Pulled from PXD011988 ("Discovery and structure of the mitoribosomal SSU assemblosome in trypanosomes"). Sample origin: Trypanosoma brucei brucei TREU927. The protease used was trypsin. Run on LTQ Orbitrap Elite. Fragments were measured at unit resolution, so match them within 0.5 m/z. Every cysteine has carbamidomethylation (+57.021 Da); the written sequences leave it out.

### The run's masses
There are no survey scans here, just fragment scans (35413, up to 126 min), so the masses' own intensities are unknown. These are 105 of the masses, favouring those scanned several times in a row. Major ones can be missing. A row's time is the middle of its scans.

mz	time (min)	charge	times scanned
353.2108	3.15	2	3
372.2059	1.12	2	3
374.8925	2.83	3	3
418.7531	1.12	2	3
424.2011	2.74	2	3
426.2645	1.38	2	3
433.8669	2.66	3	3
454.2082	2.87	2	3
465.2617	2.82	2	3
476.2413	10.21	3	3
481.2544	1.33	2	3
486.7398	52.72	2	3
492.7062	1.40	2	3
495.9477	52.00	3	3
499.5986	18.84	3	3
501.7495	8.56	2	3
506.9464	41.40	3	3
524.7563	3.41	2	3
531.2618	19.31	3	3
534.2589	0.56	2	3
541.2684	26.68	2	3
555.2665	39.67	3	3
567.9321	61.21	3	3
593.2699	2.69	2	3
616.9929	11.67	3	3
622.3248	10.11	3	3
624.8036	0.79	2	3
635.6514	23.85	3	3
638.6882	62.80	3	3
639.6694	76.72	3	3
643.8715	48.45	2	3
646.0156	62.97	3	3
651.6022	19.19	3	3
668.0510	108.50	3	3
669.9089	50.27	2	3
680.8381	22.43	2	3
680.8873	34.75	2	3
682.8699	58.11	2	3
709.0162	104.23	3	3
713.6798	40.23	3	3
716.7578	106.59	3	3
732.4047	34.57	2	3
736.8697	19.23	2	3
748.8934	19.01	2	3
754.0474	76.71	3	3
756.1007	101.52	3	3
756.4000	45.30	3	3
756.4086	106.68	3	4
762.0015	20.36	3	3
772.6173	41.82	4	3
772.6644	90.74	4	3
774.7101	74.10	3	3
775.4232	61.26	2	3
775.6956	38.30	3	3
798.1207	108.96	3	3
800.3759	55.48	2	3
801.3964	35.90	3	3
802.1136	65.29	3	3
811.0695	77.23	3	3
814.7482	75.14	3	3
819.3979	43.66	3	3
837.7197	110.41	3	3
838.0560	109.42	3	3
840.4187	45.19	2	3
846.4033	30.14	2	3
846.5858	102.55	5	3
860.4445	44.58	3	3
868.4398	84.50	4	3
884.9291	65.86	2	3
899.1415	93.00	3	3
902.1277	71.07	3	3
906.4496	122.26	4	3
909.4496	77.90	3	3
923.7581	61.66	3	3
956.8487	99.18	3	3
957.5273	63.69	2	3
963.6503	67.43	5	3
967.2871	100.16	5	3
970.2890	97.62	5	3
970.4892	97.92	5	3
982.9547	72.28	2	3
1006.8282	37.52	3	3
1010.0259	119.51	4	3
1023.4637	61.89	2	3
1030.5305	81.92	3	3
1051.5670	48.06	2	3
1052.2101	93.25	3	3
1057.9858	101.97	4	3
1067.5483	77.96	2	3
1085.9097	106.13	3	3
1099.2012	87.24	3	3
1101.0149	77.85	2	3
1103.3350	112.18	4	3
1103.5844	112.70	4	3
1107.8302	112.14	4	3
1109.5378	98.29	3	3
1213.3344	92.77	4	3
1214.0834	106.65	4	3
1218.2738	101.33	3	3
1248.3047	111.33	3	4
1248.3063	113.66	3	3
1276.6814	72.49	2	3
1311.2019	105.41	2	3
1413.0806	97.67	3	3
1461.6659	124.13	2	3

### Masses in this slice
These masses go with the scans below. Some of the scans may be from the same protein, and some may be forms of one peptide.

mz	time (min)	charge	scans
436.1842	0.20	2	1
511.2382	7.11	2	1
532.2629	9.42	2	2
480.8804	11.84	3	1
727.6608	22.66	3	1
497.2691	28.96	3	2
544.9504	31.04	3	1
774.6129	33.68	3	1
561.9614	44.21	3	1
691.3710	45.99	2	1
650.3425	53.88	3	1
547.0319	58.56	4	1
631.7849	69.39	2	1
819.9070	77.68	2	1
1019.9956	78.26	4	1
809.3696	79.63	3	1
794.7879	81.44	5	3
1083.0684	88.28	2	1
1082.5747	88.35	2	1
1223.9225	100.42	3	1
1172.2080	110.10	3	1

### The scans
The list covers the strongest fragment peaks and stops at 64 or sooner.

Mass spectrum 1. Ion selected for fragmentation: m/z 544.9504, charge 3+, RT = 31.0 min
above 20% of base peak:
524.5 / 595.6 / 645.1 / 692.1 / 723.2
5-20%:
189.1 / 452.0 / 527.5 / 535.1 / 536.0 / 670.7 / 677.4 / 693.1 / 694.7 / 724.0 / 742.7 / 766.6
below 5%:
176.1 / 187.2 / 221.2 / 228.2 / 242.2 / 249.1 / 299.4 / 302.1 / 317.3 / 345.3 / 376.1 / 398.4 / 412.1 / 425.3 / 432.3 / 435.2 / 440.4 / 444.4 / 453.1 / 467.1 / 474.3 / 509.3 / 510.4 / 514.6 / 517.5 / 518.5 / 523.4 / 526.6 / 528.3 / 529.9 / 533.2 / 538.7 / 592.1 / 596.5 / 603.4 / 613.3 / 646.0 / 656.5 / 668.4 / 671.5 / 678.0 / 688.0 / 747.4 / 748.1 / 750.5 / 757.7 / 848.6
Matched peaks: 603.4: y5; 750.5: y6 +F; 425.3: y7 2+ +V; 595.6: y10 2+ +PQD; 645.1: y11 2+ +V; 723.2: y13 2+ +GV; 766.6: y14 2+ +S; 189.1: b2 +TS; 345.3: b4 +GV; 444.4: b5 +V; 523.4: b6-H2O
Assignment: TSGVVPQDVFYGHVK
Chance of being right: 0.99

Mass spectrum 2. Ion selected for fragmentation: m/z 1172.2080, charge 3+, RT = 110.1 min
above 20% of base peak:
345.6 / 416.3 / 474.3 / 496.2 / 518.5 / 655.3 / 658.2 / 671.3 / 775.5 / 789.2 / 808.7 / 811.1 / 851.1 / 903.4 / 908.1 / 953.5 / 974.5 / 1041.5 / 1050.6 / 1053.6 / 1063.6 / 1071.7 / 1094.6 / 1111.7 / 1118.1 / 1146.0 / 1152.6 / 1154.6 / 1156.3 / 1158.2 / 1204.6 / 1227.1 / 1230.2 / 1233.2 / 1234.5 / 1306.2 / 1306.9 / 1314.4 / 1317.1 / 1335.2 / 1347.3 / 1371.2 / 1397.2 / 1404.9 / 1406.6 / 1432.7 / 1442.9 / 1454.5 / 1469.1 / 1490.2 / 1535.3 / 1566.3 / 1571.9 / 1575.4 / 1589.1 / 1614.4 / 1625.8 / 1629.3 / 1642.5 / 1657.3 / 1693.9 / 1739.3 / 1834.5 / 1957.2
Matched peaks: 1152.6: y10; 1233.2: y22 2+; 1306.9: y23 2+ +F; 1406.6: y25 2+ +AQ; 1571.9: y28 2+ +AFL; 775.5: b7; 903.4: b8 +Q; 1050.6: b9 +F; 1397.2: b25 2+; 416.3: a4
Assignment: DQEAFLAQFNPLDVLGLN[Deamidated]ESCTVDDIDEAFK
Chance of being right: 0.25
Lower-ranked matches: DQEAFLAQFN[Deamidated]PLDVLGLNESCTVDDIDEAFK (prob. 0.25)

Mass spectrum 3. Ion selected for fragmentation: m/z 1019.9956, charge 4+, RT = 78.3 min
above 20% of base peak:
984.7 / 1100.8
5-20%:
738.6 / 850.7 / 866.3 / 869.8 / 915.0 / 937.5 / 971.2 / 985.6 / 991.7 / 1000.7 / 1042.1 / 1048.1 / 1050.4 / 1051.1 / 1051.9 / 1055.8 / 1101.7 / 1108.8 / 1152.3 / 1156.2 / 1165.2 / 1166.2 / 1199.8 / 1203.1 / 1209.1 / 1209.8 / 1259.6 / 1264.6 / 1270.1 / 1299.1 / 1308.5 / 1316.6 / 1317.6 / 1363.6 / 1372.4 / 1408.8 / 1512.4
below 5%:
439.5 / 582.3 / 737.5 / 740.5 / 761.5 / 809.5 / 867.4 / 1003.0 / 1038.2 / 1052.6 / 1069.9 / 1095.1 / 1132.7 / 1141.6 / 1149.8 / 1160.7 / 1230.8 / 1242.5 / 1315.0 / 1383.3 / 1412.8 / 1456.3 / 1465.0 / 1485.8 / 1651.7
Matched peaks: no ion series assigned
Assignment: not identified

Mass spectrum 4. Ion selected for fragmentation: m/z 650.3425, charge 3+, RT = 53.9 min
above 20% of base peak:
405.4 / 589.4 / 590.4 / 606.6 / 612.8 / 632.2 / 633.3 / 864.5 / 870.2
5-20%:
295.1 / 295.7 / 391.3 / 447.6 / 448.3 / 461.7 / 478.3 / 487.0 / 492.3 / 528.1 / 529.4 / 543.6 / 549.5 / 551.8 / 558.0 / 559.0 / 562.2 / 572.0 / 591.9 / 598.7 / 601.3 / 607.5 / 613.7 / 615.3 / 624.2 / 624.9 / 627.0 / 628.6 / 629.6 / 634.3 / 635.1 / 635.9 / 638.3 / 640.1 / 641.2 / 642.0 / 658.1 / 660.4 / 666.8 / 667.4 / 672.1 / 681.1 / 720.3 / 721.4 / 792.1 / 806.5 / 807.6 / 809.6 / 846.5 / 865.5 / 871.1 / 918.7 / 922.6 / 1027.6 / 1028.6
Matched peaks: 492.3: y4; 589.4: y5 +P; 807.6: y7 +SM; 864.5: y8 +G; 1027.6: y9 +Y; 792.1: y14 2+; 870.2: y16 2+ +GV; 918.7: y17 2+ +P; 809.6: b8; 405.4: b8 2+; 922.6: b9 +I; 461.7: b9 2+; 543.6: b10 2+ +Y; 572.0: b11 2+ +G; 615.3: b12 2+ +S; 681.1: b13 2+ +M; 846.5: y8-H2O; 606.6: b12-H2O 2+; 672.1: b13-H2O 2+; 720.3: y6 or b14-H2O 2+; 590.4: y5 13C; 865.5: y8 13C; 1028.6: y9 13C
Assignment: LPGVAAHYIYGSMPFAVR
Chance of being right: 0.99

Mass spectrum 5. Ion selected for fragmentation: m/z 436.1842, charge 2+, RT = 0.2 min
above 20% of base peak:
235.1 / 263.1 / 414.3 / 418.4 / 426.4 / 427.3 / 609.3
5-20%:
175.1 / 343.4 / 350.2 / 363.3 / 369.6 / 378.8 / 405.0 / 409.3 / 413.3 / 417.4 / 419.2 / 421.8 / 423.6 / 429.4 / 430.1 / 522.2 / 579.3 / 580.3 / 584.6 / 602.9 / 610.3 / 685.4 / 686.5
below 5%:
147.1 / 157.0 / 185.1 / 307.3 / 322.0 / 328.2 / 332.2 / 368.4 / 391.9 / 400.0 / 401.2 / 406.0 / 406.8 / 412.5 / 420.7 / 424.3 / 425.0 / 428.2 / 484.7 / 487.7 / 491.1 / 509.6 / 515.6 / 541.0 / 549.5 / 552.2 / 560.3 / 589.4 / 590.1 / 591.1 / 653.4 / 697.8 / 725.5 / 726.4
Matched peaks: 147.1: y1 +K; 307.3: y2 +C; 522.2: y4 +SQ; 609.3: y5 +S; 263.1: b2 +DF; 350.2: b3 +S; 332.2: b3-H2O; 235.1: a2; 427.3: precursor-H2O 2+; 610.3: y5 13C
Assignment: DFSSQCK
Chance of being right: 0.95

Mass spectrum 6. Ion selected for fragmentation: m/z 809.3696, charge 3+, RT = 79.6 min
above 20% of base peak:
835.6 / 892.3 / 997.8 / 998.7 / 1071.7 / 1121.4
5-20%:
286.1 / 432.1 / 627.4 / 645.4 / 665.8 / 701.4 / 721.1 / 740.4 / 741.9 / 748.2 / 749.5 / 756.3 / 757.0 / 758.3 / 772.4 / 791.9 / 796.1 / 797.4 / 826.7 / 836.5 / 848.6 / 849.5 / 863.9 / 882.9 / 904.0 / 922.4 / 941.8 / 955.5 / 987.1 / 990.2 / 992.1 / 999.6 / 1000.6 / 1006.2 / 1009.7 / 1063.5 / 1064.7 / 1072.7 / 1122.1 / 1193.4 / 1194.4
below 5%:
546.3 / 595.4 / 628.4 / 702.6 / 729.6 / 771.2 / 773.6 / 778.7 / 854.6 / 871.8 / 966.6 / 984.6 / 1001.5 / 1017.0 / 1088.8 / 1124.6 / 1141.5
Matched peaks: no ion series assigned
Assignment: not identified

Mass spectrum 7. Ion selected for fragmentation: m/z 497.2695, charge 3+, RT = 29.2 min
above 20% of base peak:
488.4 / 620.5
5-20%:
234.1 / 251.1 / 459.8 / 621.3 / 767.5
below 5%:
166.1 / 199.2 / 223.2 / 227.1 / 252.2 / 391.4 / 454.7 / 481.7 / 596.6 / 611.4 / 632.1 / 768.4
Matched peaks: no ion series assigned
Assignment: no reliable match

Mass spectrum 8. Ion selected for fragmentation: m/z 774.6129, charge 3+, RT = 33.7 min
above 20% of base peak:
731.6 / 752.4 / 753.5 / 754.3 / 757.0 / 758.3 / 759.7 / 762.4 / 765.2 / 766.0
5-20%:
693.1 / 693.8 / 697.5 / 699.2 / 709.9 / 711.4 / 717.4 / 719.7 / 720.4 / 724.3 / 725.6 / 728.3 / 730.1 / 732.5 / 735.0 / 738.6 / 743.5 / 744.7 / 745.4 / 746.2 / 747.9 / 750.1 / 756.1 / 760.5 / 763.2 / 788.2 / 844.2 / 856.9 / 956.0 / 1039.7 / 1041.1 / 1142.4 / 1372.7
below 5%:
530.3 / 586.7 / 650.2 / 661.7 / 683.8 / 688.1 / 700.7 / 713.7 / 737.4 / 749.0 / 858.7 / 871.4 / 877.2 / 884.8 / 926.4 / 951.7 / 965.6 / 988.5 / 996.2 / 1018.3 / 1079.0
Matched peaks: no ion series assigned
Assignment: unknown

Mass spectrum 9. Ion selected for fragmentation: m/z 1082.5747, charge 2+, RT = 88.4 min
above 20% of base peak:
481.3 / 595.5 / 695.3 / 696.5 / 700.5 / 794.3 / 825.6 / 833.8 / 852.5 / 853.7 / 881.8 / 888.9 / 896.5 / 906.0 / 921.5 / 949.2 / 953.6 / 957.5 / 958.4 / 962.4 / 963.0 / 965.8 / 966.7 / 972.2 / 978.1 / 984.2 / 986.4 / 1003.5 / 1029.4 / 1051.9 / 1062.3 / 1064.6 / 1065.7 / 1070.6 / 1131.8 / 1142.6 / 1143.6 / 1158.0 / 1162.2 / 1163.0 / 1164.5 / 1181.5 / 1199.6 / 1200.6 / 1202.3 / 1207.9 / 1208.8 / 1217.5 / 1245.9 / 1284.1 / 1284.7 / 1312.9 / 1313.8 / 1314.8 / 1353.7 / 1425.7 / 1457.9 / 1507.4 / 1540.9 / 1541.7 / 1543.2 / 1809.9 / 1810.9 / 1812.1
Matched peaks: 695.3: y6; 794.3: y7 +V; 957.5: y8 +Y; 1070.6: y9 +L; 1199.6: y10 +E; 1312.9: y11 +L; 1425.7: y12 +I; 1540.9: y13 +D; 1809.9: y16 +PTA; 962.4: y17 2+ +L; 852.5: b9; 965.8: b10 +L; 1207.9: b12 +EL; 1181.5: y10-H2O; 896.5: y16-H2O 2+; 696.5: y6 13C; 958.4: y8 13C; 1200.6: y10 13C; 1208.8: b12 13C; 1313.8: y11 13C; 1810.9: y16 13C
Assignment: AGLLPTADILELYVTMNSDK
Chance of being right: 0.90

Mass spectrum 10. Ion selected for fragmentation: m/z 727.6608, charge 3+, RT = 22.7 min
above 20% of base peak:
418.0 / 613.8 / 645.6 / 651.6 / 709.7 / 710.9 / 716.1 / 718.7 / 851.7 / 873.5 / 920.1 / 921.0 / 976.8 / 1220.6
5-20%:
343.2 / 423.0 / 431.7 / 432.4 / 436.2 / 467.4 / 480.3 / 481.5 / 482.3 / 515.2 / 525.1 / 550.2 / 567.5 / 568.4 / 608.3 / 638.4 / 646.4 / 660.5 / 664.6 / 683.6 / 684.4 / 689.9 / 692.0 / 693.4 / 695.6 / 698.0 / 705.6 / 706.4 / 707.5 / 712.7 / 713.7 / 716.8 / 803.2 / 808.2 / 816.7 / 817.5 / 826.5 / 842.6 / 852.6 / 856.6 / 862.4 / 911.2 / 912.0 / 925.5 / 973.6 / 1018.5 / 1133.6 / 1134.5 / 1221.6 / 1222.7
Matched peaks: 436.2: y4; 826.5: y7 +NYL; 973.6: y8 +F; 1133.6: y9 +C; 567.5: y9 2+; 1220.6: y10 +S; 660.5: y11 2+ +V; 851.7: y15 2+; 920.1: y16 2+ +H; 613.8: y16 3+; 976.8: y17 2+ +I; 343.2: b3 +NDI; 480.3: b4 +H; 638.4: b6 +SA; 862.4: b8 +SH; 431.7: b8 2+; 481.5: b9 2+ +V; 525.1: b10 2+ +S; 873.5: b15 2+; 550.2: b5-NH3; 651.6: y17 3+ or y11-H2O 2+; 808.2: y14 2+ or b14-H2O 2+; 1134.5: y9 13C; 1221.6: y10 13C
Assignment: NDIHSASHVSCFNYLSSDK
Chance of being right: 0.99

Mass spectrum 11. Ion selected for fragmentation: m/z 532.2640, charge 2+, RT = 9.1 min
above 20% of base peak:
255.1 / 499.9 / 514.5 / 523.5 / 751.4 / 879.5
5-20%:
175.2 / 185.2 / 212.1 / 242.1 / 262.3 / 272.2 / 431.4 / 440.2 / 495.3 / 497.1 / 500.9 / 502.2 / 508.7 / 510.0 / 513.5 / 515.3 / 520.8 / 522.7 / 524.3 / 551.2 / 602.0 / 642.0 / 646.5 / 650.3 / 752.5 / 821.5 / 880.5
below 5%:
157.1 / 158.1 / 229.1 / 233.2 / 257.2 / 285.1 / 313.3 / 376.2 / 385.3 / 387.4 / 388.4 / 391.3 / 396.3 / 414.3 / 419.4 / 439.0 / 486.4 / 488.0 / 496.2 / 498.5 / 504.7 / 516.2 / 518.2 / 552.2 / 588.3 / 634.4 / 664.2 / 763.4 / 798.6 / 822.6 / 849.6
Matched peaks: 175.2: y1 +R; 262.3: y2 +S; 391.3: y3 +E; 551.2: y4 +C; 650.3: y5 +V; 751.4: y6 +T; 879.5: y8 +GA; 185.2: b2 +AL; 242.1: b3 +G; 313.3: b4 +A; 414.3: b5 +T; 513.5: b6 +V; 431.4: y8-H2O 2+; 396.3: b5-H2O; 495.3: b6-H2O; 523.5: precursor-H2O 2+; 496.2: b6-H2O 13C; 552.2: y4 13C; 752.5: y6 13C; 880.5: y8 13C
Assignment: ALGATVCESR
Chance of being right: 0.99

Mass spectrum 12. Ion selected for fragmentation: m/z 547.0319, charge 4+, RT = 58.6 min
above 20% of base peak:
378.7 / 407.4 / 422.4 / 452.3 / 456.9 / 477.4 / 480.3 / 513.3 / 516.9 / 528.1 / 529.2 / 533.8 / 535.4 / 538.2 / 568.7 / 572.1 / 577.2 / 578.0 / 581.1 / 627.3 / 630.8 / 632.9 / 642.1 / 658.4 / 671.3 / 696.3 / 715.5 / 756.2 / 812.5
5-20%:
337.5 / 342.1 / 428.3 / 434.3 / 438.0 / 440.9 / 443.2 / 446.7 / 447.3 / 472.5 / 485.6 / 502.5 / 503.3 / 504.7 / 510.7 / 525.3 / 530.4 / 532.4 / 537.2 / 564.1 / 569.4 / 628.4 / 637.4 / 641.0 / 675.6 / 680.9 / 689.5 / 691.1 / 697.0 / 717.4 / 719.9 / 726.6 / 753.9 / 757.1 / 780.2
Matched peaks: 456.9: y8 2+; 513.3: y9 2+ +L; 577.2: y10 2+ +Q; 642.1: y11 2+ +E; 477.4: y12 3+ +F; 780.2: y13 2+ +E; 627.3: b5; 452.3: b7 2+ +EF; 516.9: b8 2+ +E; 581.1: b9 2+ +Q; 637.4: b10 2+ +L; 480.3: b4-H2O; 715.5: y12 2+ or b12 2+; 756.2: y6 or b6
Assignment: LRIDEEFEQLVGQCAHLK
Chance of being right: 0.99

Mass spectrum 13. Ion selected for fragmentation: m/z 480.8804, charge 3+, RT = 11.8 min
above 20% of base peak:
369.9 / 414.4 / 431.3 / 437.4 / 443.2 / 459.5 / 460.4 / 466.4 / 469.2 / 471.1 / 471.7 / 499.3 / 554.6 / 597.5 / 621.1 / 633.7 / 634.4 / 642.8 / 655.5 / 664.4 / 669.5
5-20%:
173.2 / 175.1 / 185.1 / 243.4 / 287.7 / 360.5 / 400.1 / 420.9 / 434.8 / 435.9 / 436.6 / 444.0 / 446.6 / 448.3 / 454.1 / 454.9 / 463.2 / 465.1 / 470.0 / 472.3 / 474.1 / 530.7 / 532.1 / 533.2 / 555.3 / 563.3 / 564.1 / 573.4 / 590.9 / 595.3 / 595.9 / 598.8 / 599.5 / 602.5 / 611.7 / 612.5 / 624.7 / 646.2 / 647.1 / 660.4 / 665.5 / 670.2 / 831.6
Matched peaks: 175.1: y1 +R; 471.1: y8 2+; 555.3: y10 2+ +AP; 598.8: y11 2+ +S; 633.7: b12 2+
Assignment: [Acetyl]-MASAPMAGDYQTR
Chance of being right: 0.25

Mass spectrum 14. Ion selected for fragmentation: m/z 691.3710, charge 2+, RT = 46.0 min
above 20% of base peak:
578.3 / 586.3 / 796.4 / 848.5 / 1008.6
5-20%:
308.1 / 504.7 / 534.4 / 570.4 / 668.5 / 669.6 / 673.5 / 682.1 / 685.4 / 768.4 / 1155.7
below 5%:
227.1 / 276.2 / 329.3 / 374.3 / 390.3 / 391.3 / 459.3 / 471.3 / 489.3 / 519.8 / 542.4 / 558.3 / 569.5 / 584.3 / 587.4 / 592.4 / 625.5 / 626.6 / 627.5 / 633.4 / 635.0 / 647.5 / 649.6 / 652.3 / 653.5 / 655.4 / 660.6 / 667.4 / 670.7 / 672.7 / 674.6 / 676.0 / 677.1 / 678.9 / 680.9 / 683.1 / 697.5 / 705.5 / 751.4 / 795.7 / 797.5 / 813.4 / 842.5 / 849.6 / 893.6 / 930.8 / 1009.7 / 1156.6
Matched peaks: 276.2: y2 +TR; 390.3: y3 +N; 489.3: y4 +V; 586.3: y5 +P; 685.4: y6 +V; 848.5: y7 +Y; 1008.6: y8 +C; 1155.7: y9 +F; 578.3: y9 2+; 227.1: b2 +IL; 374.3: b3 +F; 534.4: b4 +C; 697.5: b5 +Y; 796.4: b6 +V; 893.6: b7 +P; 471.3: y4-H2O; 667.4: y6-H2O; 668.5: y6-NH3; 587.4: y5 13C; 797.5: b6 13C; 849.6: y7 13C; 1009.7: y8 13C; 1156.6: y9 13C
Assignment: ILFCYVPVNTR
Chance of being right: 0.99

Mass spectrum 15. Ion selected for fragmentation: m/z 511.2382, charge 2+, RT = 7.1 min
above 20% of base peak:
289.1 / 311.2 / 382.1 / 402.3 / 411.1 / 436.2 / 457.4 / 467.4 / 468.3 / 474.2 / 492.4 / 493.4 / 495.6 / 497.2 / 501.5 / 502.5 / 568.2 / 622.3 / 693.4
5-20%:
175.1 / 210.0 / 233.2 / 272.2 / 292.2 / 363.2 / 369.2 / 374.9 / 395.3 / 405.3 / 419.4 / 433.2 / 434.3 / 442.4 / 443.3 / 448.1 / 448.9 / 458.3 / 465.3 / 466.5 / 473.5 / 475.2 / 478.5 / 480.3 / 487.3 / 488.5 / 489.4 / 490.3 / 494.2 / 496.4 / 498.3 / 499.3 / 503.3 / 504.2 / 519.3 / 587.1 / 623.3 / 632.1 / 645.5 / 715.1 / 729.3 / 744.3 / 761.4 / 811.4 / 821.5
Matched peaks: 175.1: y1 +R; 289.1: y2 +N; 436.2: y3 +F; 622.3: y5 +DA; 693.4: y6 +A; 821.5: y7 +Q; 411.1: y7 2+; 272.2: y2-NH3; 490.3: y4-NH3; 311.2: b3-H2O; 497.2: b5-H2O; 568.2: b6-H2O; 502.5: precursor-H2O 2+; 498.3: b5-H2O 13C; 623.3: y5 13C
Assignment: EAQADAFNR
Chance of being right: 0.90

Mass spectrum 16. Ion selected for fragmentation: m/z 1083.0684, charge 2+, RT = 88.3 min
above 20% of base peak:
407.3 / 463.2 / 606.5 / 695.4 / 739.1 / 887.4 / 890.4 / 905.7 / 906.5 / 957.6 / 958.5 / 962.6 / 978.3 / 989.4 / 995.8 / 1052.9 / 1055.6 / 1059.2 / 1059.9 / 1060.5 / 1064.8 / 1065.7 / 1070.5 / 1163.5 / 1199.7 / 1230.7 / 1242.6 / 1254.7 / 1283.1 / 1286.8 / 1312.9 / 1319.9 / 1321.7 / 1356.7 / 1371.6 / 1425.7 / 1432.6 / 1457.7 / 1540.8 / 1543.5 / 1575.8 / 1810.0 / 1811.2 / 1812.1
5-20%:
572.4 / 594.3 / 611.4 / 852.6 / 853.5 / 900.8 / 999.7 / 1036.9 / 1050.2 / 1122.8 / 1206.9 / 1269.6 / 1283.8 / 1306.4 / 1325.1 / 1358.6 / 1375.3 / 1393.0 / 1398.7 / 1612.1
Matched peaks: 463.2: y4; 594.3: y5 +M; 695.4: y6 +T; 957.6: y8 +YV; 1070.5: y9 +L; 1199.7: y10 +E; 1425.7: y12 +IL; 1540.8: y13 +D; 1810.0: y16 +PTA; 905.7: y16 2+; 852.6: b9; 606.5: b7-H2O; 958.5: y8 13C; 1811.2: y16 13C
Assignment: AGLLPTADILELYVTMNSDK as its M+1 isotope
Chance of being right: 0.99

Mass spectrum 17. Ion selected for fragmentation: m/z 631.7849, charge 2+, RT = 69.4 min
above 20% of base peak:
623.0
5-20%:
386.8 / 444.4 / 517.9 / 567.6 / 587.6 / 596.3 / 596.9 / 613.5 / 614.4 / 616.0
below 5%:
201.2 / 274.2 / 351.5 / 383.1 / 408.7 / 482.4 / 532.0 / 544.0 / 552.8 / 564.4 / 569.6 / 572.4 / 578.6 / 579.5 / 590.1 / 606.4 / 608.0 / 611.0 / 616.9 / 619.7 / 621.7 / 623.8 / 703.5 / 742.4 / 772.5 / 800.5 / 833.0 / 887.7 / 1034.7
Matched peaks: no ion series assigned
Assignment: none found

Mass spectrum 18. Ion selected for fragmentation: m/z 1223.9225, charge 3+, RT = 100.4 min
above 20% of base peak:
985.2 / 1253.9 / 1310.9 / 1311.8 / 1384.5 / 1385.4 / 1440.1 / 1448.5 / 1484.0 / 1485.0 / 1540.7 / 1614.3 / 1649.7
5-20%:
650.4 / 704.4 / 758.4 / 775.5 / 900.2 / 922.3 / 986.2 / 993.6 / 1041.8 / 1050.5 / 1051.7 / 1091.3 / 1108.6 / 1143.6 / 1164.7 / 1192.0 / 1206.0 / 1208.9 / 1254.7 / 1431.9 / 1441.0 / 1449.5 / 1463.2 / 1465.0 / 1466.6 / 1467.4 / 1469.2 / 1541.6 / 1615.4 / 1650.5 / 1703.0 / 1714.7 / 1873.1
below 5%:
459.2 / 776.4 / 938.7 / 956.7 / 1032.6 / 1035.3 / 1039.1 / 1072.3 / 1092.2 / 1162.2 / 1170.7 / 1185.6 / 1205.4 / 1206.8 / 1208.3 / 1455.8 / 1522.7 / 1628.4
Matched peaks: 650.4: y5; 1108.6: y9; 900.2: y15 2+; 956.7: y16 2+ +L; 985.2: y17 2+ +G; 1041.8: y18 2+ +L; 1091.3: y19 2+ +V; 1205.4: y21 2+ +LD; 1253.9: y22 2+ +P; 1310.9: y23 2+ +N; 1384.5: y24 2+ +F; 1448.5: y25 2+ +Q; 1484.0: y26 2+ +A; 1540.7: y27 2+ +L; 1614.3: y28 2+ +F; 1649.7: y29 2+ +A; 1185.6: y31 3+ +QE; 704.4: b6; 775.5: b7 +A; 1050.5: b9 +QF; 1164.7: b10 +N; 758.4: b7-NH3; 993.6: y8 or b18 2+; 776.4: b7 13C; 1051.7: b9 13C
Assignment: DQEAFLAQFNPLDVLGLNESCTVDDIDEAFKR
Chance of being right: 0.99

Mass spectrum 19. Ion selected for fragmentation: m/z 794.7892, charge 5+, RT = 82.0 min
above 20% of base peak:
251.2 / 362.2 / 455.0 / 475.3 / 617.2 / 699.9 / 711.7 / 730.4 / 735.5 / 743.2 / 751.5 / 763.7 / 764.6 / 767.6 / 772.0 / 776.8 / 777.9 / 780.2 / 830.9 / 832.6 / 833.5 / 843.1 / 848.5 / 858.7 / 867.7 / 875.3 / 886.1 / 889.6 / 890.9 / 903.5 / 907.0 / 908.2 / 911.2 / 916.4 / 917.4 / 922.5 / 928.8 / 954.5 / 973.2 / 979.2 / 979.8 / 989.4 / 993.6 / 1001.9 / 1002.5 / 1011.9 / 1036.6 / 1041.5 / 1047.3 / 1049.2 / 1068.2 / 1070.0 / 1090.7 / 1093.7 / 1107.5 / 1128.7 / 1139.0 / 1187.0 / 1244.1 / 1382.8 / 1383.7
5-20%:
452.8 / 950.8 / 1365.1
Matched peaks: no ion series assigned
Assignment: no reliable match

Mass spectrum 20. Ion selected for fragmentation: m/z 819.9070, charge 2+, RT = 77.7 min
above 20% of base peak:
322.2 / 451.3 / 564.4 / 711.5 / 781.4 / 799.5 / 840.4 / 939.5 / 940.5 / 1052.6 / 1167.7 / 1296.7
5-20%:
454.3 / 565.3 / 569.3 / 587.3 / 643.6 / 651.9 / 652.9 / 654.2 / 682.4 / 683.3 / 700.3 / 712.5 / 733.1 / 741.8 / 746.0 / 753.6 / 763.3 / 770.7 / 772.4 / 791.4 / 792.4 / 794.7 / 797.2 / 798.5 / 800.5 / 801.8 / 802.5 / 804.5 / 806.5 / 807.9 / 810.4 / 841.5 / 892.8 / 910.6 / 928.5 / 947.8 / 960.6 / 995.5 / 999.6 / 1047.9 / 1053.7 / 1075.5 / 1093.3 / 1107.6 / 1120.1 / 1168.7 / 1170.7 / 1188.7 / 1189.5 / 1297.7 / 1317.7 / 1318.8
Matched peaks: 322.2: y2 +FR; 451.3: y3 +E; 564.4: y4 +L; 711.5: y5 +F; 840.4: y6 +E; 939.5: y7 +V; 1052.6: y8 +L; 1167.7: y9 +D; 1296.7: y10 +E; 741.8: y12 2+ +GE; 791.4: y13 2+ +V; 587.3: b6; 700.3: b7 +L; 799.5: b8 +V; 928.5: b9 +E; 1075.5: b10 +F; 1188.7: b11 +L; 1317.7: b12 +E; 454.3: b5-H2O; 569.3: b6-H2O; 682.4: b7-H2O; 781.4: b8-H2O; 910.6: b9-H2O; 1170.7: b11-H2O; 565.3: y4 13C; 683.3: b7-H2O 13C; 712.5: y5 13C; 800.5: b8 13C; 841.5: y6 13C; 940.5: y7 13C; 1053.7: y8 13C; 1168.7: y9 13C; 1297.7: y10 13C; 1318.8: b12 13C
Assignment: GVGEEDLVEFLEFR
Chance of being right: 0.99

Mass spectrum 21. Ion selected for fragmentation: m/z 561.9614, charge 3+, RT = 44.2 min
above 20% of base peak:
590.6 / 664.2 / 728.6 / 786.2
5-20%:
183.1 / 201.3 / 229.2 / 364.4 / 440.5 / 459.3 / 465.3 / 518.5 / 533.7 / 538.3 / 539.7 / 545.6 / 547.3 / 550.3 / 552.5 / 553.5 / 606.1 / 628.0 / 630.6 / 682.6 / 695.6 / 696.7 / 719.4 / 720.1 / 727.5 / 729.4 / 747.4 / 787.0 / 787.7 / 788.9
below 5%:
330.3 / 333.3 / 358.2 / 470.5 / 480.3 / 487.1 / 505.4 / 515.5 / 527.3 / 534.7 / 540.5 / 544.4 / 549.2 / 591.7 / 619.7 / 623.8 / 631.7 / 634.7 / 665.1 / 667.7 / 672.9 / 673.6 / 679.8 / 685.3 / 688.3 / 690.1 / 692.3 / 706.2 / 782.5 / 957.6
Matched peaks: 515.5: y4; 630.6: y5 +D; 727.5: y6 +P; 364.4: y6 2+; 539.7: y9 2+ +THL; 590.6: y10 2+ +T; 664.2: y11 2+ +F; 728.6: y12 2+ +E; 786.2: y13 2+ +D; 229.2: b2 +LD; 358.2: b3 +E; 505.4: b4 +F; 957.6: b8; 719.4: y12-H2O 2+; 201.3: a2; 330.3: a3; 631.7: y5 13C
Assignment: LDEFTTHLPDIVQR
Chance of being right: 0.99

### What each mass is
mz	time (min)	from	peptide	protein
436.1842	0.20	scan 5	DFSSQCK	Tb04.29M18.630
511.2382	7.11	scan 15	EAQADAFNR	Tb04.29M18.630
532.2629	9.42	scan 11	ALGATVCESR	LicD/FKTN/FKRP nucleotidyltransferase domain-containing protein (Q381Y0)
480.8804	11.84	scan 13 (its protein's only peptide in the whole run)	[Acetyl]-MASAPMAGDYQTR (only a guess)	Tb08.29O9.460, if the peptide is right (rests on one peptide)
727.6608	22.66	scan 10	NDIHSASHVSCFNYLSSDK	LicD/FKTN/FKRP nucleotidyltransferase domain-containing protein (Q381Y0)
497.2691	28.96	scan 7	unknown	-
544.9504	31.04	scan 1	TSGVVPQDVFYGHVK	Tb04.29M18.630
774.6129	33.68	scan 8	unknown	-
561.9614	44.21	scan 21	LDEFTTHLPDIVQR	FCABP (or a close relative)
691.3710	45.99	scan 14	ILFCYVPVNTR	Tb04.29M18.630
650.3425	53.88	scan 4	LPGVAAHYIYGSMPFAVR	Tb04.29M18.630
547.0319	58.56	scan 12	LRIDEEFEQLVGQCAHLK	Tb04.29M18.630
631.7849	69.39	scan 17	unknown	-
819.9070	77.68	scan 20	GVGEEDLVEFLEFR	FCABP (or a close relative)
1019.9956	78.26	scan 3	unknown	-
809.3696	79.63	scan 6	unknown	-
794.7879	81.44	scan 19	unknown	-
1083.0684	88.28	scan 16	AGLLPTADILELYVTMNSDK as its M+1 isotope	Tb04.29M18.630
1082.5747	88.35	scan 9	AGLLPTADILELYVTMNSDK	Tb04.29M18.630
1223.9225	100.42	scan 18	DQEAFLAQFNPLDVLGLNESCTVDDIDEAFKR	J domain-containing protein (Q387J4)
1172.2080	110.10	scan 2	DQEAFLAQFNPLDVLGLN[Deamidated]ESCTVDDIDEAFK (only a guess)	J domain-containing protein (Q387J4), if the peptide is right

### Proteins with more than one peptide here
- Scans 1, 4, 5, 9, 12, 14, 15 and 16: 7 peptides of RNA helicase (Tb04.29M18.630, Q583J4). These scans cover residues 312-338, 438-457, 462-483, 516-526 and 549-566 of its 626 residues.
- Scans 10 and 11: 2 peptides of LicD/FKTN/FKRP nucleotidyltransferase domain-containing protein (Tb11.01.6180, Q381Y0). These scans cover residues 56-74 and 97-106 of its 414 residues.
- Scans 20 and 21: 2 peptides of Flagellar calcium-binding protein TB-17 (FCABP, P17882). These scans cover residues 83-96 and 110-123 of its 233 residues. Each could also come from a close relative.